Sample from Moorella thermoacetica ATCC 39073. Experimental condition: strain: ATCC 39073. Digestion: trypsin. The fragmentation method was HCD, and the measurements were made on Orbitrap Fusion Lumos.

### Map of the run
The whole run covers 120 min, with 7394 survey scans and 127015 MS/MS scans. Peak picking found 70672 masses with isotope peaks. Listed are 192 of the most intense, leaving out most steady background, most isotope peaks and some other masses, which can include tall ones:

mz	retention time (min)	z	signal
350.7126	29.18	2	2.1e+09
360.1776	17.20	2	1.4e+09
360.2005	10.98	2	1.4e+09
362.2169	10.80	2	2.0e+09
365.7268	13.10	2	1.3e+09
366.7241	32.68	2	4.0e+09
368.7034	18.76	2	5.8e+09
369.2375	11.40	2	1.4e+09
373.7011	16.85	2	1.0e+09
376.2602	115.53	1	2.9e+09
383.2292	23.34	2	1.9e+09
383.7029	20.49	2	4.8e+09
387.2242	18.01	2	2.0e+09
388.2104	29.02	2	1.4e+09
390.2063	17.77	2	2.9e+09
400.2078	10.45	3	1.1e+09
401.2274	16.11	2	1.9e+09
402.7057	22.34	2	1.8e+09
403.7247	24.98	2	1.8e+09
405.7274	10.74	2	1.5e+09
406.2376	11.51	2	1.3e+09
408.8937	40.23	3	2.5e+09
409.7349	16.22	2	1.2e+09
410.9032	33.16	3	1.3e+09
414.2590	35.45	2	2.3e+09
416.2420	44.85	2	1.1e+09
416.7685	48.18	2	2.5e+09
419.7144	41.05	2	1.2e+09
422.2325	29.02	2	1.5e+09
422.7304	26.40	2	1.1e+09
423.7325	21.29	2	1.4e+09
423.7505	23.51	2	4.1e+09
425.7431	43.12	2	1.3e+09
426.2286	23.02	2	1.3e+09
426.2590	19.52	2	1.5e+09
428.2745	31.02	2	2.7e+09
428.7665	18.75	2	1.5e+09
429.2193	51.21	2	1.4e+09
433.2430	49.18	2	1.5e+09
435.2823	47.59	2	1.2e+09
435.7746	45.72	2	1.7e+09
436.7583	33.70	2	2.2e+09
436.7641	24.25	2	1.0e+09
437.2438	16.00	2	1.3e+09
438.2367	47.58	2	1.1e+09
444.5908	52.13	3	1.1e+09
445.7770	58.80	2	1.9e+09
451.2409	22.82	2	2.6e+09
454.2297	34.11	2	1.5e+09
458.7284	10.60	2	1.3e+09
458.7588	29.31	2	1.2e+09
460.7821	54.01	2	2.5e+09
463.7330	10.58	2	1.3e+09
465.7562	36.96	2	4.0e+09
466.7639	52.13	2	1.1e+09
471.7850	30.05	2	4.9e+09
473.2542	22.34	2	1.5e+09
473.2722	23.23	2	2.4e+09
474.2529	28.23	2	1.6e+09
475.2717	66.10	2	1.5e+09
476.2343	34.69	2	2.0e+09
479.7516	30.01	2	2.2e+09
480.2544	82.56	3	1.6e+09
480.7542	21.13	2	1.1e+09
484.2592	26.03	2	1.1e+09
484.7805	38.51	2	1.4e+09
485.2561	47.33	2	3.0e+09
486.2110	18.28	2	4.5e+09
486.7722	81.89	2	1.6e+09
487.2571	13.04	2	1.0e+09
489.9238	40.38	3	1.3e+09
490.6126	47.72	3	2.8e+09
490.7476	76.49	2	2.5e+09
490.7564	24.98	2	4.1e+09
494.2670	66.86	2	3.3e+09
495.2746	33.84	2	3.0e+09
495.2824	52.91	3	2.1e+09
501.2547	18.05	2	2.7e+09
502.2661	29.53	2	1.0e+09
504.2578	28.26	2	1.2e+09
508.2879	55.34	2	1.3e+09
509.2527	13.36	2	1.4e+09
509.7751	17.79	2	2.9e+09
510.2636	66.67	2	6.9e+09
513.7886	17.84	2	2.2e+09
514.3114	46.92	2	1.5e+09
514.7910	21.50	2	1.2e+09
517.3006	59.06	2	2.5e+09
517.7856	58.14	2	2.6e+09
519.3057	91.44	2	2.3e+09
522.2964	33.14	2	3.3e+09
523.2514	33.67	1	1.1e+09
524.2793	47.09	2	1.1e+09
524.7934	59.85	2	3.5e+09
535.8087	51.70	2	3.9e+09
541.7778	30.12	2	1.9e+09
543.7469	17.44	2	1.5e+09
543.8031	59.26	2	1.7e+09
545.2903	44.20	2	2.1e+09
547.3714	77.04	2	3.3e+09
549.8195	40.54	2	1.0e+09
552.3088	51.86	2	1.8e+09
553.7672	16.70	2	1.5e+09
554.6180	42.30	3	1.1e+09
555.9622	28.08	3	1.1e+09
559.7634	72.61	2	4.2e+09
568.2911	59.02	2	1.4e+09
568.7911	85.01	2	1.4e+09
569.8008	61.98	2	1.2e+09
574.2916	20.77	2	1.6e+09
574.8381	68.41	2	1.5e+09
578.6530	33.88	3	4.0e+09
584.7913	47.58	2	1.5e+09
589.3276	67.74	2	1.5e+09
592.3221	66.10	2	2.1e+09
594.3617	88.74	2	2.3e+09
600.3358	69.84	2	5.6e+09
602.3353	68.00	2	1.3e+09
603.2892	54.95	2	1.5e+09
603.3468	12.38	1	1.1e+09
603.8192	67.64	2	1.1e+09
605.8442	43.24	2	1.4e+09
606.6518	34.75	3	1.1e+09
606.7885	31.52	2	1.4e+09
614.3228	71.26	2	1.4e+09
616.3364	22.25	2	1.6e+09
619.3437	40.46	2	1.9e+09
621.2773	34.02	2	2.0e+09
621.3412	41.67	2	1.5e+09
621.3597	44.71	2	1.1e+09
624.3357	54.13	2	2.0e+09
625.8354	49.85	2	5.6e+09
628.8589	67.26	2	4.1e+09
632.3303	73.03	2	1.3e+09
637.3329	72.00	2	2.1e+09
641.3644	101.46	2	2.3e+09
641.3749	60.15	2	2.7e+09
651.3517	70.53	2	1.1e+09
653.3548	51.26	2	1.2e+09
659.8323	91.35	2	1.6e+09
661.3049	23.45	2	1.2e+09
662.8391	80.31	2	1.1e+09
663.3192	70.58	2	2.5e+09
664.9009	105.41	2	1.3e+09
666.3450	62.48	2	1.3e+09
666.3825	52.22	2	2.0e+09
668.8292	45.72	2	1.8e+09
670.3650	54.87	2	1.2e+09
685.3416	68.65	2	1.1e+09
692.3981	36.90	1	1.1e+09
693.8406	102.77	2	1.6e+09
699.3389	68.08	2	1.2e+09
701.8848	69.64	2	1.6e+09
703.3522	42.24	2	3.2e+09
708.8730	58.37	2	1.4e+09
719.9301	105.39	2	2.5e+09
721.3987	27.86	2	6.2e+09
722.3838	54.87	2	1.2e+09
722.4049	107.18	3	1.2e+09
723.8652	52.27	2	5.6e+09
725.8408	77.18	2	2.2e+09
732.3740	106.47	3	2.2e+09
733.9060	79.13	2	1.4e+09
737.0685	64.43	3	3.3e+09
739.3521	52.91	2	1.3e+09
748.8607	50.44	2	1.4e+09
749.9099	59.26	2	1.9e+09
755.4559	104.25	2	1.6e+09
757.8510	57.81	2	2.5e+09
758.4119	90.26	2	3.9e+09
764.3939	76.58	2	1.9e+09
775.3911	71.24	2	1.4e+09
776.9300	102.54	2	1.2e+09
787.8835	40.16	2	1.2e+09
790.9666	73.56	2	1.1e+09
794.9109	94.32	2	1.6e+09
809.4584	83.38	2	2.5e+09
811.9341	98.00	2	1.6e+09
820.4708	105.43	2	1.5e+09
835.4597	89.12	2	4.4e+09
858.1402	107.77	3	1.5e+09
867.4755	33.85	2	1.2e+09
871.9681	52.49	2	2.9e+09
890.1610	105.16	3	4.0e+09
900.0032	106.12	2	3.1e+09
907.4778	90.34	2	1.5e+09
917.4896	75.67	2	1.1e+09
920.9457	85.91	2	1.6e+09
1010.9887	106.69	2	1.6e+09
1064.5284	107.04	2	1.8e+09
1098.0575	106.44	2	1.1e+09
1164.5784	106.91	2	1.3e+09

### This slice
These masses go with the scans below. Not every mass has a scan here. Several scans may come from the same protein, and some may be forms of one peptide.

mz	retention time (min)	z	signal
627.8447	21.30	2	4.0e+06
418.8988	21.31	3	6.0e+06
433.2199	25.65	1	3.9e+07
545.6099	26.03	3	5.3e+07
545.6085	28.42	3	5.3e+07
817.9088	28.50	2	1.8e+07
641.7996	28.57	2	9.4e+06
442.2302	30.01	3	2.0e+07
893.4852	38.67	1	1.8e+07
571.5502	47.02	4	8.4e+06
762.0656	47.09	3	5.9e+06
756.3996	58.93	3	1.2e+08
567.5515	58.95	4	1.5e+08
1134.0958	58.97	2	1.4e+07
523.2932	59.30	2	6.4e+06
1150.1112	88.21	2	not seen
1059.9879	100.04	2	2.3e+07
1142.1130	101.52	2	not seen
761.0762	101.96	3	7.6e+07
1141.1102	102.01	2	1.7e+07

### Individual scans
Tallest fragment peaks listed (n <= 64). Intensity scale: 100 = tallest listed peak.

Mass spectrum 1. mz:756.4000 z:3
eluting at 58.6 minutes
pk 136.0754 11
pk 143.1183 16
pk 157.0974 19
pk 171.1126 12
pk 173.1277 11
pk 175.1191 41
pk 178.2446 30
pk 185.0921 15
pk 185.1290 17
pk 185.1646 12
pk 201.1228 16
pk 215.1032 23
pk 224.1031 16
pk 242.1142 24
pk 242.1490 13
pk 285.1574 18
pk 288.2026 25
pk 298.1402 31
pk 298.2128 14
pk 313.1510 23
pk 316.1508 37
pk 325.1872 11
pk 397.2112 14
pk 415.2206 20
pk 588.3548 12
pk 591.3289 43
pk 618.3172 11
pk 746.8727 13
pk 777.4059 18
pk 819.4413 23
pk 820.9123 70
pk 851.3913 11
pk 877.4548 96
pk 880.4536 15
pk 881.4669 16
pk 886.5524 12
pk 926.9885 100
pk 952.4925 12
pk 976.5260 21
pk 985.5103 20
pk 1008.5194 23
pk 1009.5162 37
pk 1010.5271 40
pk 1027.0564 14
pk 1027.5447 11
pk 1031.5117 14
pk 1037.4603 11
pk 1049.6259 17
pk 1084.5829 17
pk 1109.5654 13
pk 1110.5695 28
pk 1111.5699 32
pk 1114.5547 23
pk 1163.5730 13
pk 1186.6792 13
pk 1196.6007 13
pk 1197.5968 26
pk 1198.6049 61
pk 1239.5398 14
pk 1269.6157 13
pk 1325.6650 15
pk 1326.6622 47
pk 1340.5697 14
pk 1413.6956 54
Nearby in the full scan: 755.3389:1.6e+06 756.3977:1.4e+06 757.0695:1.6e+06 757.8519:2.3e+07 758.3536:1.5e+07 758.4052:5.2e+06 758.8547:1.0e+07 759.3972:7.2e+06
Peaks accounted for: 175.1191 is y1, 215.1032 is b2, 288.2026 is y2, 298.1402 is b3-H2O, 316.1508 is b3, 397.2112 is b4-H2O, 415.2206 is b4, 591.3289 is y5, 819.4413 is y7, 820.9123 is y14++, 877.4548 is y15++, 926.9885 is y16++, 976.5260 is y17++, 1027.0564 is y18++, 1031.5117 is y9
First choice: VDTVVISTQHRPDIDMATLR - 99%

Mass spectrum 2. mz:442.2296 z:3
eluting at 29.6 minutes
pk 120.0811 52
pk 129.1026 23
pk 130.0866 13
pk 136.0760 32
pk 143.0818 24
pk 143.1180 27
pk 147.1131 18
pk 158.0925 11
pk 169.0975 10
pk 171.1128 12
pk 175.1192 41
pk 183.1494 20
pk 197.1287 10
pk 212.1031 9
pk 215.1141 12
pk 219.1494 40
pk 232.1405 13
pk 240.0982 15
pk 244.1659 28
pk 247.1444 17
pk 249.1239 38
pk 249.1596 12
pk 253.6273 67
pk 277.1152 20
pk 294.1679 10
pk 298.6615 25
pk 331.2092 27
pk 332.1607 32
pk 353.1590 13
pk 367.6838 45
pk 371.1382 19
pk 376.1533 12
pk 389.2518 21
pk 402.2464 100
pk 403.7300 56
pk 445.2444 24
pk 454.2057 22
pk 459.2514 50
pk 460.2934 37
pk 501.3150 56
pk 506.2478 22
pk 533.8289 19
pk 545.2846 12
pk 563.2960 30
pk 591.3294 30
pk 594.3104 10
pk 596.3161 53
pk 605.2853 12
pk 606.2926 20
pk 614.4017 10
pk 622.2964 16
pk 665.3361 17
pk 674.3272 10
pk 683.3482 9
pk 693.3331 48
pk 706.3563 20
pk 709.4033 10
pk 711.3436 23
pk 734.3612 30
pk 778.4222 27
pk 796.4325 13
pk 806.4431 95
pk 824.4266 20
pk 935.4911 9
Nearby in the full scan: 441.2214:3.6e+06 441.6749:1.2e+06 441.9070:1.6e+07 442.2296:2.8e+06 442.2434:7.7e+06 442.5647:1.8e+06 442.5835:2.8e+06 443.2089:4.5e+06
Peaks accounted for: 158.0925 is y1-NH3, 175.1192 is y1, 253.6273 is b4++, 294.1679 is b2, 367.6838 is b6++, 389.2518 is y3, 460.2934 is y4, 506.2478 is b4, 591.3294 is y5, 594.3104 is y10++, 706.3563 is y6, 734.3612 is b6
First choice: HRPDIDMATLR - 99%

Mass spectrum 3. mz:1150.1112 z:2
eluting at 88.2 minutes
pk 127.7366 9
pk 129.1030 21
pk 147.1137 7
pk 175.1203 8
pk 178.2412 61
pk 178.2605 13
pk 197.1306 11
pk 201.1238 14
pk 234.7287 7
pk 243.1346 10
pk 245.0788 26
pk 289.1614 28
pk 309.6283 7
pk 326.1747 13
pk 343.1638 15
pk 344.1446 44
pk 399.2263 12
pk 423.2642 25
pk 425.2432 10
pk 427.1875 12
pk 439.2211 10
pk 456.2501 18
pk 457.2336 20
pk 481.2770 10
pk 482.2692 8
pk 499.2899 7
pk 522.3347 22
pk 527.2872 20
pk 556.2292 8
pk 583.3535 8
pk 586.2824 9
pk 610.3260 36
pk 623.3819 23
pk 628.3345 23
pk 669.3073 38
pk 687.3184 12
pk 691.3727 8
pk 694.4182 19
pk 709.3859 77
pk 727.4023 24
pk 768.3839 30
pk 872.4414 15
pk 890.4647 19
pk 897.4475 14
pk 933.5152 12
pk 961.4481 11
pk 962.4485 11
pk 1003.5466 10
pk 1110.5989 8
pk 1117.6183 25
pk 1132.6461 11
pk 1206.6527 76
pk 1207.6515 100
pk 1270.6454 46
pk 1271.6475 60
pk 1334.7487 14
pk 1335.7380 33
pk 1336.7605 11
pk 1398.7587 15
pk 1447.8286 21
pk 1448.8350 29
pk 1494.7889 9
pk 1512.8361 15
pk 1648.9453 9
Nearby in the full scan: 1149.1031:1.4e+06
Peaks accounted for: 175.1203 is y1, 245.0788 is b2, 289.1614 is y2, 343.1638 is LDN internal, 344.1446 is b3, 439.2211 is b4-H2O, 457.2336 is b4, 586.2824 is b5, 669.3073 is b6-H2O, 687.3184 is b6, 691.3727 is y12-NH3++, 768.3839 is b7-H2O, 897.4475 is y8-CH4SO, 961.4481 is y8, 962.4485 is y8 iso1, 1206.6527 is b11-NH3, 1207.6515 is b11-NH3 iso1, 1270.6454 is y11, 1271.6475 is y11 iso1, 1334.7487 is y12-CH4SO, 1336.7605 is b12, 1398.7587 is y12, 1447.8286 is y13-CH4SO, 1448.8350 is y13-CH4SO iso1, 1494.7889 is y13-NH3
First choice: DEVLETVIKPVIPAEM(ox)LDNR with an M+2 precursor - 99%

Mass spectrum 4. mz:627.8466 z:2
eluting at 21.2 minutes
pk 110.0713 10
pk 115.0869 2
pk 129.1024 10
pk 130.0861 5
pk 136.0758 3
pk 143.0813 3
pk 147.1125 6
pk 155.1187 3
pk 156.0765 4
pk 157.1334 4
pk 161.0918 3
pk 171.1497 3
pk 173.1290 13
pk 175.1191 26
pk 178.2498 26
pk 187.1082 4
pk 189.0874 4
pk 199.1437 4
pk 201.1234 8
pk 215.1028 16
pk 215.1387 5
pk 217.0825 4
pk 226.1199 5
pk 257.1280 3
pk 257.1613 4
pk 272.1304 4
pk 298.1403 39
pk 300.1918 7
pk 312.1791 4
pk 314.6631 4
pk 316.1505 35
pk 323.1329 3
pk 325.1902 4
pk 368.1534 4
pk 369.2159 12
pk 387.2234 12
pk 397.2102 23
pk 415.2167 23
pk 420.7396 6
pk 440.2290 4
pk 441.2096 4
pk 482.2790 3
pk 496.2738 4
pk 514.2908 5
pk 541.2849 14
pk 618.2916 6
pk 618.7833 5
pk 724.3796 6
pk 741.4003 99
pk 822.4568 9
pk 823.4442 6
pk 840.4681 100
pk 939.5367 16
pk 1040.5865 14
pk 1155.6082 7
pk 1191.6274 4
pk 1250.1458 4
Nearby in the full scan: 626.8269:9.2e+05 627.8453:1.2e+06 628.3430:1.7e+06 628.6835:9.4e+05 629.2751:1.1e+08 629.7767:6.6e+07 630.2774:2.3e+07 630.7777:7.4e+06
Compared with scan 1, the neutral mass is about 1012.50 Da lighter. The peaks in common include that scan's b2, b3, b4 and y1. Moved by the same mass, divided by the ion's charge: scan 1's y14++ to 314.6631 (y5++ here), y16++ to 420.7396 (y7++ here).
Peaks accounted for: 110.0713 is immonium H, 161.0918 is ST-CO internal, 171.1497 is VV-CO internal, 173.1290 is TV-CO internal, 175.1191 is y1, 187.1082 is a2, 189.0874 is ST internal, 199.1437 is VV internal, 201.1234 is TV internal, 215.1028 is b2, 217.0825 is DT internal, 298.1403 is b3-H2O, 300.1918 is TVV internal, 312.1791 is y2, 314.6631 is y5++, 316.1505 is b3, 387.2234 is a4, 397.2102 is b4-H2O, 415.2167 is b4, 420.7396 is y7++, 496.2738 is b5-H2O, 514.2908 is b5, 541.2849 is y4, 724.3796 is y6-NH3, 741.4003 is y6, 822.4568 is y7-H2O, 823.4442 is y7-NH3, 840.4681 is y7, 939.5367 is y8, 1040.5865 is y9, 1155.6082 is y10
First choice: VDTVVISTQHR - 99%

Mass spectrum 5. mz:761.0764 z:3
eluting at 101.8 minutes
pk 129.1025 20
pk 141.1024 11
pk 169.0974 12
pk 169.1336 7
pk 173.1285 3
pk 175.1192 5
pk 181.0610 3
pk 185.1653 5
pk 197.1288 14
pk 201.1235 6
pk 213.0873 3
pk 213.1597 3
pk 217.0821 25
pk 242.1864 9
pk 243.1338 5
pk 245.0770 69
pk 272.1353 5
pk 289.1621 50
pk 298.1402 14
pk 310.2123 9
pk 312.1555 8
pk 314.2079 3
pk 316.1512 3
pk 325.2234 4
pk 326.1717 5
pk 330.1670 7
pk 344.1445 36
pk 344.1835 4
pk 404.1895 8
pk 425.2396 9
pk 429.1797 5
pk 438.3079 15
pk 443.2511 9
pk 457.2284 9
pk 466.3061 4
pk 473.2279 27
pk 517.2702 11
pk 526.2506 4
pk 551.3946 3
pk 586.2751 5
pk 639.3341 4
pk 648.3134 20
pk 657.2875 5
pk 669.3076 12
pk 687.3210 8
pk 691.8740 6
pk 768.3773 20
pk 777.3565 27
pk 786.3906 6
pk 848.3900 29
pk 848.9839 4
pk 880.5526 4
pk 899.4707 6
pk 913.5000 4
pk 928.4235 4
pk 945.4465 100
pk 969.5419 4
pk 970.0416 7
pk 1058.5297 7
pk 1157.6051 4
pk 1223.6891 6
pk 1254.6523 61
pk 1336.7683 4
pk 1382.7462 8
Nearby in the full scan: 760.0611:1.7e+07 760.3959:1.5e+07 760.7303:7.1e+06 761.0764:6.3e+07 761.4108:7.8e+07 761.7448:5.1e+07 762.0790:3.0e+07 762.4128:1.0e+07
Peaks accounted for: 141.1024 is PA-CO internal, 169.0974 is PA internal, 169.1336 is PV-CO internal, 173.1285 is TV-CO internal, 175.1192 is y1, 185.1653 is VL-CO internal, 197.1288 is PV internal, 201.1235 is TV internal, 213.1597 is VL internal, 217.0821 is a2, 242.1864 is IK internal, 243.1338 is LE internal, 245.0770 is b2, 272.1353 is y2-NH3, 289.1621 is y2, 298.1402 is PAE internal, 310.2123 is PVI internal, 312.1555 is ETV-H2O internal, 314.2079 is TVI internal, 316.1512 is a3, 325.2234 is KPV internal, 326.1717 is LET-H2O internal, 330.1670 is ETV internal, 344.1445 is b3, 344.1835 is LET internal, 404.1895 is y3, 429.1797 is PAEM internal, 438.3079 is VIKP internal, 443.2511 is VLET internal, 457.2284 is b4, 473.2279 is y8++, 517.2702 is y4, 586.2751 is b5, 648.3134 is y5, 657.2875 is PAEMLD internal, 669.3076 is b6-H2O, 687.3210 is b6, 691.8740 is y12++, 768.3773 is b7-H2O, 777.3565 is y6, 786.3906 is b7, 848.3900 is y7, 899.4707 is b8, 928.4235 is y8-NH3, 945.4465 is y8, 969.5419 is y17++, 970.0416 is y17++ iso1, 1058.5297 is y9, 1157.6051 is y10, 1223.6891 is b11, 1254.6523 is y11, 1336.7683 is b12, 1382.7462 is y12
First choice: DEVLETVIKPVIPAEMLDNR - 99%

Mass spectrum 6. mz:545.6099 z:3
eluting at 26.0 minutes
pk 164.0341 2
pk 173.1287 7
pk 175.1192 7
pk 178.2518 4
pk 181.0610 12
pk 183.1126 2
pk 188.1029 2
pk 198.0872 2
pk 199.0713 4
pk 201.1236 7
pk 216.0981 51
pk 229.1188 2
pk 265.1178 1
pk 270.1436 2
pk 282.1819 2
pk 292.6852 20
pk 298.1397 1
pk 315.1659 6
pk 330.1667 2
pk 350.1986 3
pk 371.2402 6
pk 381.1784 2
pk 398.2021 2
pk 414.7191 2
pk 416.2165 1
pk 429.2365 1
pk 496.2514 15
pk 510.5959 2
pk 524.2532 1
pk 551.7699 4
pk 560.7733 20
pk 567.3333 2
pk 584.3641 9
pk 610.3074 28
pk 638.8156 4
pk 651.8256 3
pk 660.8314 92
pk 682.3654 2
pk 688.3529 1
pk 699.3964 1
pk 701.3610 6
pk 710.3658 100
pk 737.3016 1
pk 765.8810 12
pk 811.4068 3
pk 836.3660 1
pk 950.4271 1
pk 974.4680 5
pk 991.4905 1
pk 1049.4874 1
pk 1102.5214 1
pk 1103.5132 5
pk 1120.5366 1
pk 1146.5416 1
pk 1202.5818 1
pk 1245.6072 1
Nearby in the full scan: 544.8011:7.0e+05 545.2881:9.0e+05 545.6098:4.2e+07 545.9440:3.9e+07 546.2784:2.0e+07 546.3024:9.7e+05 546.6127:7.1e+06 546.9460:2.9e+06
Peaks accounted for: 173.1287 is VT-CO internal, 175.1192 is y1, 183.1126 is VT-H2O internal, 188.1029 is a2, 198.0872 is b2-H2O, 199.0713 is b2-NH3, 201.1236 is VT internal, 216.0981 is b2, 229.1188 is VE internal, 292.6852 is y5++, 298.1397 is b3-NH3, 315.1659 is b3, 330.1667 is TVE internal, 350.1986 is y6++, 371.2402 is y3, 398.2021 is b4-H2O, 414.7191 is y7++, 416.2165 is b4, 429.2365 is VTVE internal, 496.2514 is y8++, 551.7699 is y9-H2O++, 560.7733 is y9++, 567.3333 is y5-NH3, 584.3641 is y5, 610.3074 is y10++, 651.8256 is y11-H2O++, 660.8314 is y11++, 682.3654 is y6-NH3, 699.3964 is y6, 701.3610 is y12-H2O++, 710.3658 is y12++, 765.8810 is y13-NH3++, 811.4068 is y7-NH3, 974.4680 is y8-NH3, 991.4905 is y8, 1102.5214 is y9-H2O, 1103.5132 is y9-NH3, 1120.5366 is y9, 1202.5818 is y10-NH3
First choice: SQVTVEYEDGRPVR - 99%

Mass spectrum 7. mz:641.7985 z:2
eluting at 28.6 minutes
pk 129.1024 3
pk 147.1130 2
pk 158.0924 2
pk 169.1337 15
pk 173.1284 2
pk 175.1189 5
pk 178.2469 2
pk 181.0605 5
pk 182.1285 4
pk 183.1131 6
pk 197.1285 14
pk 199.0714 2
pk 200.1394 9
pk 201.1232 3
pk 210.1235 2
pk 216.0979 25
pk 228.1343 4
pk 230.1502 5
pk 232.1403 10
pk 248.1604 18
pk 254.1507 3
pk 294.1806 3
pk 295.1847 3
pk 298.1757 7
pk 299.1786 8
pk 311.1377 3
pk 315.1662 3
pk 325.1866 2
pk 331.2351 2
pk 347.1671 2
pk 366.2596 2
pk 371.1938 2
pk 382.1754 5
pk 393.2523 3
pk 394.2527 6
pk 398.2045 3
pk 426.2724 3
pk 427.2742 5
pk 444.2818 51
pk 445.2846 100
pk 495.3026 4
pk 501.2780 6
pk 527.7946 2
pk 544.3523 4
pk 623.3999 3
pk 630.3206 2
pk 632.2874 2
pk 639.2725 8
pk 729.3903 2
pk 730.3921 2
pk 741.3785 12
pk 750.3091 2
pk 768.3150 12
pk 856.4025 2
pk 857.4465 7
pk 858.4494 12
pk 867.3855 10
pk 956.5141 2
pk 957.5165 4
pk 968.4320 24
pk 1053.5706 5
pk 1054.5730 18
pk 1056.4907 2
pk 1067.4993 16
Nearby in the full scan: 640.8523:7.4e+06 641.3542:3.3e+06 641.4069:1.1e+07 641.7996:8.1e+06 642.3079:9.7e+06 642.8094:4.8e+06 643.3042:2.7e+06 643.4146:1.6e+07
Compared with scan 6, the neutral mass is about 352.23 Da lighter. The peaks in common include that scan's b2, b3 and y1. Moved by the same mass: that scan's y5 to 232.1403 (y2 here), y6 to 347.1671 (y3 here), y8 to 639.2725 (y5 here), y9 to 768.3150 (y6 here).
Peaks accounted for: 158.0924 is y1-NH3, 175.1189 is y1, 199.0714 is b2-NH3, 216.0979 is b2, 232.1403 is y2, 311.1377 is y5-H2O++, 315.1662 is b3, 347.1671 is y3, 398.2045 is b4-H2O, 639.2725 is y5, 750.3091 is y6-H2O, 768.3150 is y6, 867.3855 is y7, 968.4320 is y8, 1067.4993 is y9
First choice: SQVTVEYEDGR - 99%

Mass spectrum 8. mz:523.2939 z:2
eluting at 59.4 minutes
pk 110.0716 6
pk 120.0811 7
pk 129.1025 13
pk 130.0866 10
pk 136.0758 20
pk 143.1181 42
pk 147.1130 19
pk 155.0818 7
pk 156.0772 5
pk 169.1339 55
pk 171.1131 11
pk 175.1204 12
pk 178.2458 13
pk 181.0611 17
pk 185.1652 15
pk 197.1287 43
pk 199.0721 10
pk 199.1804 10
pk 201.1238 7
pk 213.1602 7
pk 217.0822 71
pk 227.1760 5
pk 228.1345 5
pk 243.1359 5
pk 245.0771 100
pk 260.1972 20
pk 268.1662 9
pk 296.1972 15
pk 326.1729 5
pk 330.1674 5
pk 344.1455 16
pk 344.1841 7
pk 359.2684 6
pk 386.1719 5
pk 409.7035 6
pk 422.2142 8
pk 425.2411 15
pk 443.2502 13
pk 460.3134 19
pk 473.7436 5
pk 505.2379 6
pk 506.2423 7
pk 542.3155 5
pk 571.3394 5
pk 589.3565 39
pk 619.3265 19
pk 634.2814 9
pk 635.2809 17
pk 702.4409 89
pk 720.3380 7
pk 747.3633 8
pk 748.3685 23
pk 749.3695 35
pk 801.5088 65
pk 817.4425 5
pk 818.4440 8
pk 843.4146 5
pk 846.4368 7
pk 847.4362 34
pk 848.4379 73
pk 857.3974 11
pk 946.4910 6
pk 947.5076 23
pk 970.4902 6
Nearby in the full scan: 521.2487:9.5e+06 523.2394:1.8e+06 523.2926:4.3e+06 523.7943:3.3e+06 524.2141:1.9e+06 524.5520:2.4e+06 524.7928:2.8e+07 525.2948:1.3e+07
Relative to scan 5, the neutral mass is about 1235.63 Da lighter. Shared peaks include scan 5's b2 and b3. Shifted by that mass: scan 5's y12 to 147.1130 (y1 here).
Peaks accounted for: 129.1025 is y1-H2O, 130.0866 is y1-NH3, 147.1130 is y1, 217.0822 is a2, 245.0771 is b2, 260.1972 is y2, 326.1729 is LET-H2O internal, 330.1674 is ETV internal, 344.1455 is b3, 344.1841 is LET internal, 359.2684 is y3, 443.2502 is VLET internal, 460.3134 is y4, 589.3565 is y5, 702.4409 is y6, 801.5088 is y7
First choice: DEVLETVIK - 99%

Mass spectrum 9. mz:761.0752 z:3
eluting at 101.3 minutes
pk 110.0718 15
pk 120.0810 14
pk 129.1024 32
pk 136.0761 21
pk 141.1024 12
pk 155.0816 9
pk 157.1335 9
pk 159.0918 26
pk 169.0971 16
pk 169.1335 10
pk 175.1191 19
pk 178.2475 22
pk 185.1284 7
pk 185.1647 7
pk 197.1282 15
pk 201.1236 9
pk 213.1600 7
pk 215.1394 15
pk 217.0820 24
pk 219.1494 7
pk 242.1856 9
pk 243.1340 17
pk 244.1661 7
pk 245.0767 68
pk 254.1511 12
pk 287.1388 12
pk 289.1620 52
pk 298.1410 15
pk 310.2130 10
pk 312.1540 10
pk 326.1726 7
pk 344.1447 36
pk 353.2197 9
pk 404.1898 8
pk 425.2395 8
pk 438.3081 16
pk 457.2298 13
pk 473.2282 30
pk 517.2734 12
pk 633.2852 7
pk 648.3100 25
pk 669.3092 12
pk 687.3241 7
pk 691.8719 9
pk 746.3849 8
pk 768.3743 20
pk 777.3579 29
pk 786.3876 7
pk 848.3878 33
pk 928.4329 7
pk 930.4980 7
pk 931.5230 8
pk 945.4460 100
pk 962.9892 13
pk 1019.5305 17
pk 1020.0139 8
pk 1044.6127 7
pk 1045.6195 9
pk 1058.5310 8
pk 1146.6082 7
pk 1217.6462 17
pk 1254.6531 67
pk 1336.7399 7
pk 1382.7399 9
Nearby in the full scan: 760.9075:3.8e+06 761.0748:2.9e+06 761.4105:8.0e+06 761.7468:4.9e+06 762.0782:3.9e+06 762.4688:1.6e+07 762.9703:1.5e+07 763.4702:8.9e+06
The same precursor as scan 5. The peaks in common include scan 5's y6, y7, y8, y8++, y9, y11, y12 and y12++.
Peaks accounted for: 141.1024 is PA-CO internal, 169.0971 is PA internal, 169.1335 is PV-CO internal, 175.1191 is y1, 185.1647 is VL-CO internal, 197.1282 is PV internal, 201.1236 is TV internal, 213.1600 is VL internal, 215.1394 is LE-CO internal, 217.0820 is a2, 242.1856 is IK internal, 243.1340 is LE internal, 245.0767 is b2, 289.1620 is y2, 298.1410 is PAE internal, 310.2130 is PVI internal, 344.1447 is b3, 404.1898 is y3, 438.3081 is VIKP internal, 457.2298 is b4, 473.2282 is y8++, 517.2734 is y4, 648.3100 is y5, 669.3092 is b6-H2O, 687.3241 is b6, 691.8719 is y12++, 768.3743 is b7-H2O, 777.3579 is y6, 786.3876 is b7, 848.3878 is y7, 945.4460 is y8, 1058.5310 is y9, 1254.6531 is y11, 1382.7399 is y12
First choice: DEVLETVIKPVIPAEMLDNR - 99%

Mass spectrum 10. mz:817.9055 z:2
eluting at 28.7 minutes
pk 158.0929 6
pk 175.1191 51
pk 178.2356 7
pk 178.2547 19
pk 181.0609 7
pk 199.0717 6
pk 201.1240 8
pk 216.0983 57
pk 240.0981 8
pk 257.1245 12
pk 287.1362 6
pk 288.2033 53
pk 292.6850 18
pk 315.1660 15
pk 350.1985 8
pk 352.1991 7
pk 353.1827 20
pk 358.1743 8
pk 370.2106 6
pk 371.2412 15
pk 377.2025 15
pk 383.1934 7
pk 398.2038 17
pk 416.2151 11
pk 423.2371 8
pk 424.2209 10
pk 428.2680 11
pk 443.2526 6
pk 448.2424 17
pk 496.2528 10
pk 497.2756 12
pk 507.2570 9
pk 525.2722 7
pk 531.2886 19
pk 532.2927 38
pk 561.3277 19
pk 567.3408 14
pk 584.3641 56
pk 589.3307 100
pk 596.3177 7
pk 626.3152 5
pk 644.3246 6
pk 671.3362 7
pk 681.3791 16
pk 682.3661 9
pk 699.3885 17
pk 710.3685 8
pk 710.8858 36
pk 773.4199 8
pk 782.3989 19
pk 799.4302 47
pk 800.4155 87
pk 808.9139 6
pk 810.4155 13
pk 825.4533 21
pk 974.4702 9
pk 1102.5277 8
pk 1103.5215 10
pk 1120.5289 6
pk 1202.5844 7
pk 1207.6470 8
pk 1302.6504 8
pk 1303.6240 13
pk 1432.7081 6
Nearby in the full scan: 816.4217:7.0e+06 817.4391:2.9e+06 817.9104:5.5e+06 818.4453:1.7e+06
Same neutral mass as scan 6, at another charge, but 3 min later. Recurring here: that scan's b3, b4, y1, y3, y5, y6, y8++ and y12++.
Peaks accounted for: 158.0929 is y1-NH3, 175.1191 is y1, 199.0717 is b2-NH3, 216.0983 is b2, 315.1660 is b3, 371.2412 is y3, 398.2038 is b4-H2O, 416.2151 is b4, 496.2528 is y8++, 497.2756 is b5-H2O, 567.3408 is y5-NH3, 584.3641 is y5, 626.3152 is b6-H2O, 644.3246 is b6, 681.3791 is y6-H2O, 682.3661 is y6-NH3, 699.3885 is y6, 710.3685 is y12++, 808.9139 is precursor-H2O++, 810.4155 is y7-H2O, 974.4702 is y8-NH3, 1102.5277 is y9-H2O, 1103.5215 is y9-NH3, 1202.5844 is y10-NH3, 1302.6504 is y11-H2O, 1303.6240 is y11-NH3
First choice: SQVTVEYEDGRPVR - 90%

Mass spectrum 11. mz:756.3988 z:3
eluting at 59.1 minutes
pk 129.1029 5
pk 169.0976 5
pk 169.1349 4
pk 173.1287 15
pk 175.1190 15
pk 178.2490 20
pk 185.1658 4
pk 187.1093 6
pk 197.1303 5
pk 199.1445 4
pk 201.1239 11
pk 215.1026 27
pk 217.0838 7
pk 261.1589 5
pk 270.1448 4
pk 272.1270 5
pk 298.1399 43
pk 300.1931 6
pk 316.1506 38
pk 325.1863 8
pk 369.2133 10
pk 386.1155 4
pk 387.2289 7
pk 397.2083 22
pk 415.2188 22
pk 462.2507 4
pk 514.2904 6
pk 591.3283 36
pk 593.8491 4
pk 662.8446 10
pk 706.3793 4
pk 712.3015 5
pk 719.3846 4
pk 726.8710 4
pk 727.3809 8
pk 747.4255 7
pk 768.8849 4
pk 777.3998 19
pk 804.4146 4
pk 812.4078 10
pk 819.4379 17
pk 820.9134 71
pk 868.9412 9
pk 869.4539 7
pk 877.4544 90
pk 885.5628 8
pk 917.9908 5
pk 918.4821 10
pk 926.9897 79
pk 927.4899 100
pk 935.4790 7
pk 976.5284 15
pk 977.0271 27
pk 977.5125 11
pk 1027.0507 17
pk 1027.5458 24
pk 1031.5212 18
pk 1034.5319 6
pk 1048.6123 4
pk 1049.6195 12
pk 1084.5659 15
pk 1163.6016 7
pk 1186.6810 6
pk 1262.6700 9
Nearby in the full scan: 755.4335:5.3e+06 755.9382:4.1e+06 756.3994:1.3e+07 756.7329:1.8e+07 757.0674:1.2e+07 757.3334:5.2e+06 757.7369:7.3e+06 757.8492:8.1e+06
Same precursor as scan 1 and at about the same time. Recurring here: scan 1's y5, y7, y9, y14++, y15++, y16++, y17++ and y18++.
Peaks accounted for: 173.1287 is TV-CO internal, 175.1190 is y1, 187.1093 is a2, 199.1445 is VV internal, 201.1239 is TV internal, 215.1026 is b2, 217.0838 is DT internal, 298.1399 is b3-H2O, 300.1931 is TVV internal, 316.1506 is b3, 397.2083 is b4-H2O, 415.2188 is b4, 514.2904 is b5, 591.3283 is y5, 662.8446 is y11++, 726.8710 is y12++, 768.8849 is y13-NH3++, 777.3998 is y13++, 812.4078 is y14-NH3++, 819.4379 is y7, 820.9134 is y14++, 868.9412 is y15-NH3++, 877.4544 is y15++, 917.9908 is y16-H2O++, 918.4821 is y16-NH3++, 926.9897 is y16++, 927.4899 is y16++ iso1, 976.5284 is y17++, 977.0271 is y17++ iso1, 1027.0507 is y18++, 1027.5458 is y18++ iso1, 1031.5212 is y9, 1084.5659 is y19++
First choice: VDTVVISTQHRPDIDMATLR - 99%

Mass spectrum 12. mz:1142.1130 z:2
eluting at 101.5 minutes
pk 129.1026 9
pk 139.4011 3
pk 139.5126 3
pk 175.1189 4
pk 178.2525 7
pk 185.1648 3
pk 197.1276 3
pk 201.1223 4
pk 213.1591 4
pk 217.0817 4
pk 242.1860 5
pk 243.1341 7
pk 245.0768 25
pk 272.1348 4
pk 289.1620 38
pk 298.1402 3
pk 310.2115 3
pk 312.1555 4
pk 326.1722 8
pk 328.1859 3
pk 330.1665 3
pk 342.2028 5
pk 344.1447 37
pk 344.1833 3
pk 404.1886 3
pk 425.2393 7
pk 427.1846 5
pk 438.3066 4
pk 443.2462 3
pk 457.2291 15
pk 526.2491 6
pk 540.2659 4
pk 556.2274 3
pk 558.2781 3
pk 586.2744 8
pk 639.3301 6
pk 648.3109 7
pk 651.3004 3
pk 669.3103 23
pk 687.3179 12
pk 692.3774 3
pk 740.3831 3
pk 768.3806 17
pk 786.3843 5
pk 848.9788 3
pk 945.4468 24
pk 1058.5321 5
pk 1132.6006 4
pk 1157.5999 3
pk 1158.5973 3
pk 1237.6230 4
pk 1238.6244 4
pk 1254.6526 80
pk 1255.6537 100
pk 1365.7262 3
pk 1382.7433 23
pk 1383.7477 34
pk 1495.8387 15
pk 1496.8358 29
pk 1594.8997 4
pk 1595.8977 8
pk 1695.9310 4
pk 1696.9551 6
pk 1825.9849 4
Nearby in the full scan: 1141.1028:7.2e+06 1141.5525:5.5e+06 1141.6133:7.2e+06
Peaks accounted for: 175.1189 is y1, 185.1648 is VL-CO internal, 197.1276 is PV internal, 201.1223 is TV internal, 213.1591 is VL internal, 217.0817 is a2, 242.1860 is IK internal, 243.1341 is LE internal, 245.0768 is b2, 272.1348 is y2-NH3, 289.1620 is y2, 298.1402 is PAE internal, 310.2115 is PVI internal, 312.1555 is ETV-H2O internal, 326.1722 is LET-H2O internal, 330.1665 is ETV internal, 342.2028 is EVL internal, 344.1447 is b3, 344.1833 is LET internal, 404.1886 is y3, 438.3066 is VIKP internal, 457.2291 is b4, 558.2781 is a5, 586.2744 is b5, 648.3109 is y5, 669.3103 is b6-H2O, 687.3179 is b6, 768.3806 is b7-H2O, 786.3843 is b7, 945.4468 is y8, 1058.5321 is y9, 1132.6006 is precursor-NH3++, 1157.5999 is y10, 1158.5973 is y10 iso1, 1237.6230 is y11-NH3, 1238.6244 is y11-NH3 iso1, 1254.6526 is y11, 1255.6537 is y11 iso1, 1365.7262 is y12-NH3, 1382.7433 is y12, 1383.7477 is y12 iso1, 1495.8387 is y13, 1496.8358 is y13 iso1, 1594.8997 is y14, 1595.8977 is y14 iso1, 1695.9310 is y15
First choice: DEVLETVIKPVIPAEMLDNR with an M+2 precursor - 99%

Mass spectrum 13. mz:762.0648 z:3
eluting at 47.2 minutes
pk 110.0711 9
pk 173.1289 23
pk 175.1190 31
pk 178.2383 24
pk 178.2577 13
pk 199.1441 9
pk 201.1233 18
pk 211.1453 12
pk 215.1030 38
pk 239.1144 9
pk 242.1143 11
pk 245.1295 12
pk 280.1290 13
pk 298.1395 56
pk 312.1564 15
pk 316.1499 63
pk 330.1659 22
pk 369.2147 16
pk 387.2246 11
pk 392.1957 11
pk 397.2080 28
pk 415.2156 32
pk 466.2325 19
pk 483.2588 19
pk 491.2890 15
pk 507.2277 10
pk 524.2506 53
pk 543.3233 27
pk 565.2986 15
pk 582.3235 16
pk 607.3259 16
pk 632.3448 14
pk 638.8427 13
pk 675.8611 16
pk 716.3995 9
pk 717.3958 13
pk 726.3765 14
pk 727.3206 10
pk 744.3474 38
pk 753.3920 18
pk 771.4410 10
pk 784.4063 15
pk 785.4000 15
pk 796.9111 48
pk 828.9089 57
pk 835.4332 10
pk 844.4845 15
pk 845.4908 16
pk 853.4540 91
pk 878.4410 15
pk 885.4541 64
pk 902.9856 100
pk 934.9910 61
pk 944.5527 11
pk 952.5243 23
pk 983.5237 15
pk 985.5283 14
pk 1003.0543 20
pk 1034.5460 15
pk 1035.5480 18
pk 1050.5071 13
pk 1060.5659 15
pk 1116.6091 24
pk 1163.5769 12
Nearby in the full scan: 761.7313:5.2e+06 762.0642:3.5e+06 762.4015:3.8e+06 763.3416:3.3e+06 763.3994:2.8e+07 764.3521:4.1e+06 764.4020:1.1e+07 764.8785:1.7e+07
Peaks accounted for: 110.0711 is immonium H, 175.1190 is y1, 215.1030 is b2, 298.1395 is b3-H2O, 316.1499 is b3, 387.2246 is a4, 397.2080 is b4-H2O, 415.2156 is b4, 543.3233 is y5-CH4SO, 607.3259 is y5, 753.3920 is y13-CH4SO++, 771.4410 is y7-CH4SO, 785.4000 is y13++, 796.9111 is y14-CH4SO++, 828.9089 is y14++, 835.4332 is y7, 853.4540 is y15-CH4SO++, 885.4541 is y15++, 902.9856 is y16-CH4SO++, 934.9910 is y16++
First choice: VDTVVISTQHRPDIDM(ox)ATLR with an M+1 precursor - 99%

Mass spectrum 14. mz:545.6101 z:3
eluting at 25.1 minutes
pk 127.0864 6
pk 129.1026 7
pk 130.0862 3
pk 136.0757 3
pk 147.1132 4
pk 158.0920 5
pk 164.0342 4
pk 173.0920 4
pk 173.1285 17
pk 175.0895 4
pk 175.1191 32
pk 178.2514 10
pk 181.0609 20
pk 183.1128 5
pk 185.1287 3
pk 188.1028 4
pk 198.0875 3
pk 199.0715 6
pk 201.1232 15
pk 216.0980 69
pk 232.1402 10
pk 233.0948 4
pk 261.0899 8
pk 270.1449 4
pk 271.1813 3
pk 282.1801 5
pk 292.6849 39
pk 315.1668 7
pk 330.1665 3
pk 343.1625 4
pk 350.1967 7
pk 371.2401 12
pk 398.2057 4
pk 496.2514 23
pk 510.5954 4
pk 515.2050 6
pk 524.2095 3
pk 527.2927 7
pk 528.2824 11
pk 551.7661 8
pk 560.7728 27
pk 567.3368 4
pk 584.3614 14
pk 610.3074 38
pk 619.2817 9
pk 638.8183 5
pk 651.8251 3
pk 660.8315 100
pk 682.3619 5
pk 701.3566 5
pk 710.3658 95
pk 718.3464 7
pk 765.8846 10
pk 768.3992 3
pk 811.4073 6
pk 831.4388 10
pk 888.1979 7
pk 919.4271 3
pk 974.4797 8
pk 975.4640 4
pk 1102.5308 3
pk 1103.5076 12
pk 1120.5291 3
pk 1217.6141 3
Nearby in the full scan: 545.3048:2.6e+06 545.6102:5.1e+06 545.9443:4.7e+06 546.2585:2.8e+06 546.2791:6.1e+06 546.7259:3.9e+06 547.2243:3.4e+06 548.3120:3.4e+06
Same precursor as scan 6. Recurring here: that scan's y5++, y6++, y8++, y9, y9++, y10++, y11++ and y12++.
Peaks accounted for: 136.0757 is immonium Y, 158.0920 is y1-NH3, 173.1285 is VT-CO internal, 175.1191 is y1, 183.1128 is VT-H2O internal, 188.1028 is a2, 198.0875 is b2-H2O, 199.0715 is b2-NH3, 201.1232 is VT internal, 216.0980 is b2, 292.6849 is y5++, 315.1668 is b3, 330.1665 is TVE internal, 350.1967 is y6++, 371.2401 is y3, 398.2057 is b4-H2O, 496.2514 is y8++, 551.7661 is y9-H2O++, 560.7728 is y9++, 567.3368 is y5-NH3, 584.3614 is y5, 610.3074 is y10++, 651.8251 is y11-H2O++, 660.8315 is y11++, 682.3619 is y6-NH3, 701.3566 is y12-H2O++, 710.3658 is y12++, 765.8846 is y13-NH3++, 811.4073 is y7-NH3, 1102.5308 is y9-H2O, 1103.5076 is y9-NH3, 1120.5291 is y9
First choice: SQVTVEYEDGRPVR - 99%

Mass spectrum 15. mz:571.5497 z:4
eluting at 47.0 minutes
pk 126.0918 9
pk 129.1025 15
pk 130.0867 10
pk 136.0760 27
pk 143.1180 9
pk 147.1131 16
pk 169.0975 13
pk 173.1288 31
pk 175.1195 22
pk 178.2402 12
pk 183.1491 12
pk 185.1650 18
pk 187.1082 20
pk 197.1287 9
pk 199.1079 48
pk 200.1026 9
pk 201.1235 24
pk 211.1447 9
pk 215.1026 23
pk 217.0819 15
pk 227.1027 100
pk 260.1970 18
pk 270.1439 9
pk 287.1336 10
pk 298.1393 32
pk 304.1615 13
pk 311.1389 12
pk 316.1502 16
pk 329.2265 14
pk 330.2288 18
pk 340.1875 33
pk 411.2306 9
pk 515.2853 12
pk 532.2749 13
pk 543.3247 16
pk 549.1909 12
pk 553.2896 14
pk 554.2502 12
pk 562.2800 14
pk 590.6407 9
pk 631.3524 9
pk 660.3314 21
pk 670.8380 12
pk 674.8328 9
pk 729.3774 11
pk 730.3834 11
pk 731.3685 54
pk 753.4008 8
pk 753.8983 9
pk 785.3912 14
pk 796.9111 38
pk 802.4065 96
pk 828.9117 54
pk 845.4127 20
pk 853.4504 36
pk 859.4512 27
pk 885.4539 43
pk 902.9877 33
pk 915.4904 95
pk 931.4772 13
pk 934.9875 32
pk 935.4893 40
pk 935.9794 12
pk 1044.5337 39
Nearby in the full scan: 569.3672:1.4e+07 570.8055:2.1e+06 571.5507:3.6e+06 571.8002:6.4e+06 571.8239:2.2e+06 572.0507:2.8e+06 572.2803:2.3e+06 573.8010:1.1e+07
Relative to scan 1, this peptide measures about 15.99 Da heavier. Shared peaks include scan 1's b2, b3 and y1. Shifted by that mass, divided by the ion's charge: scan 1's y14++ to 828.9117, y15++ to 885.4539, y16++ to 934.9875.
Peaks accounted for: 175.1195 is y1, 187.1082 is a2, 215.1026 is b2, 298.1393 is b3-H2O, 304.1615 is y5++, 316.1502 is b3, 532.2749 is b10-NH3++, 543.3247 is y5-CH4SO, 590.6407 is y15+++, 670.8380 is y11++, 785.3912 is y13++, 796.9111 is y14-CH4SO++, 828.9117 is y14++, 853.4504 is y15-CH4SO++, 885.4539 is y15++, 902.9877 is y16-CH4SO++, 934.9875 is y16++, 935.4893 is y16++ iso1
First choice: VDTVVISTQHRPDIDM(ox)ATLR - 90%

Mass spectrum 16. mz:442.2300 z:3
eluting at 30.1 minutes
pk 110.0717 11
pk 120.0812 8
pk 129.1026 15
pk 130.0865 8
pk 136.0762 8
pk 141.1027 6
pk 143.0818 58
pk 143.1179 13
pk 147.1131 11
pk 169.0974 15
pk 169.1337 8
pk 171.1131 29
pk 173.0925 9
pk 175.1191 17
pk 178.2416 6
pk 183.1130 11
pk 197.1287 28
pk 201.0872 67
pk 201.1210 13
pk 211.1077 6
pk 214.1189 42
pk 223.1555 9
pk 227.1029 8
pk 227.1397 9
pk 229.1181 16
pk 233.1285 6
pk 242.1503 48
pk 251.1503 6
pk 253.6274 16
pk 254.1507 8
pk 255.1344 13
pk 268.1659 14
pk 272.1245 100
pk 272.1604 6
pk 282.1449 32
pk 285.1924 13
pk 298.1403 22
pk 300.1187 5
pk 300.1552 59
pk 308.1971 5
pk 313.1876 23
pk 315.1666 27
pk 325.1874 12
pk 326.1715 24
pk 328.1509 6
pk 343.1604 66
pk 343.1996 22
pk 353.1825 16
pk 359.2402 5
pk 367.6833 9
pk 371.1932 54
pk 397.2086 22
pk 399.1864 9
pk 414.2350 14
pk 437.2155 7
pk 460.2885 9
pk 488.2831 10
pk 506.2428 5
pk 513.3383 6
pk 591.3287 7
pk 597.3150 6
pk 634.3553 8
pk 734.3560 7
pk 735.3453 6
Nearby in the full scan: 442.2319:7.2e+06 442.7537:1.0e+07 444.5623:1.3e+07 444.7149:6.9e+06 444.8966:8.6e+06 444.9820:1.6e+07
Peaks accounted for: 110.0717 is immonium H, 175.1191 is y1, 253.6274 is b4++, 367.6833 is b6++, 460.2885 is y4, 506.2428 is b4, 591.3287 is y5, 734.3560 is b6
First choice: HRPDIDMATLR - 40%

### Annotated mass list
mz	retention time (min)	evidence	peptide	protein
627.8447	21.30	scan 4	VDTVVISTQHR	metK
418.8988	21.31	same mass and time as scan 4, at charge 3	VDTVVISTQHR	metK
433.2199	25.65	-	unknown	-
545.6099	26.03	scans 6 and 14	SQVTVEYEDGRPVR	metK
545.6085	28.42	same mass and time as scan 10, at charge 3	SQVTVEYEDGRPVR	metK
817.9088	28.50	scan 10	SQVTVEYEDGRPVR	metK
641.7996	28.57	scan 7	SQVTVEYEDGR	metK
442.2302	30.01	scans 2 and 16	HRPDIDMATLR	metK
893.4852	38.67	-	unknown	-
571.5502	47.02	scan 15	VDTVVISTQHRPDIDM(ox)ATLR	metK
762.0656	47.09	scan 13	VDTVVISTQHRPDIDM(ox)ATLR with an M+1 precursor	metK
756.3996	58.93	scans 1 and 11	VDTVVISTQHRPDIDMATLR	metK
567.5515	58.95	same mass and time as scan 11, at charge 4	VDTVVISTQHRPDIDMATLR	metK
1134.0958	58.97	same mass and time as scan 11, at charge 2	VDTVVISTQHRPDIDMATLR	metK
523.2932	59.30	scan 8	DEVLETVIK	metK
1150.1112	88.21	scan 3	DEVLETVIKPVIPAEM(ox)LDNR with an M+2 precursor	metK
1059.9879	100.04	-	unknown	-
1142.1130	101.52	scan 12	DEVLETVIKPVIPAEMLDNR with an M+2 precursor	metK
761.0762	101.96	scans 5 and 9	DEVLETVIKPVIPAEMLDNR	metK
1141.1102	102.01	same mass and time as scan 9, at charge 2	DEVLETVIKPVIPAEMLDNR	metK

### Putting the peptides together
- Scans 1, 2, 3, 4, 5, 6, 7, 8, 9, 10, 11, 12, 13, 14 and 15: 7 peptides of S-adenosylmethionine synthase (metK, Q2RK28). These scans cover residues 177-230 of its 395 residues. Scan 16 may belong here too.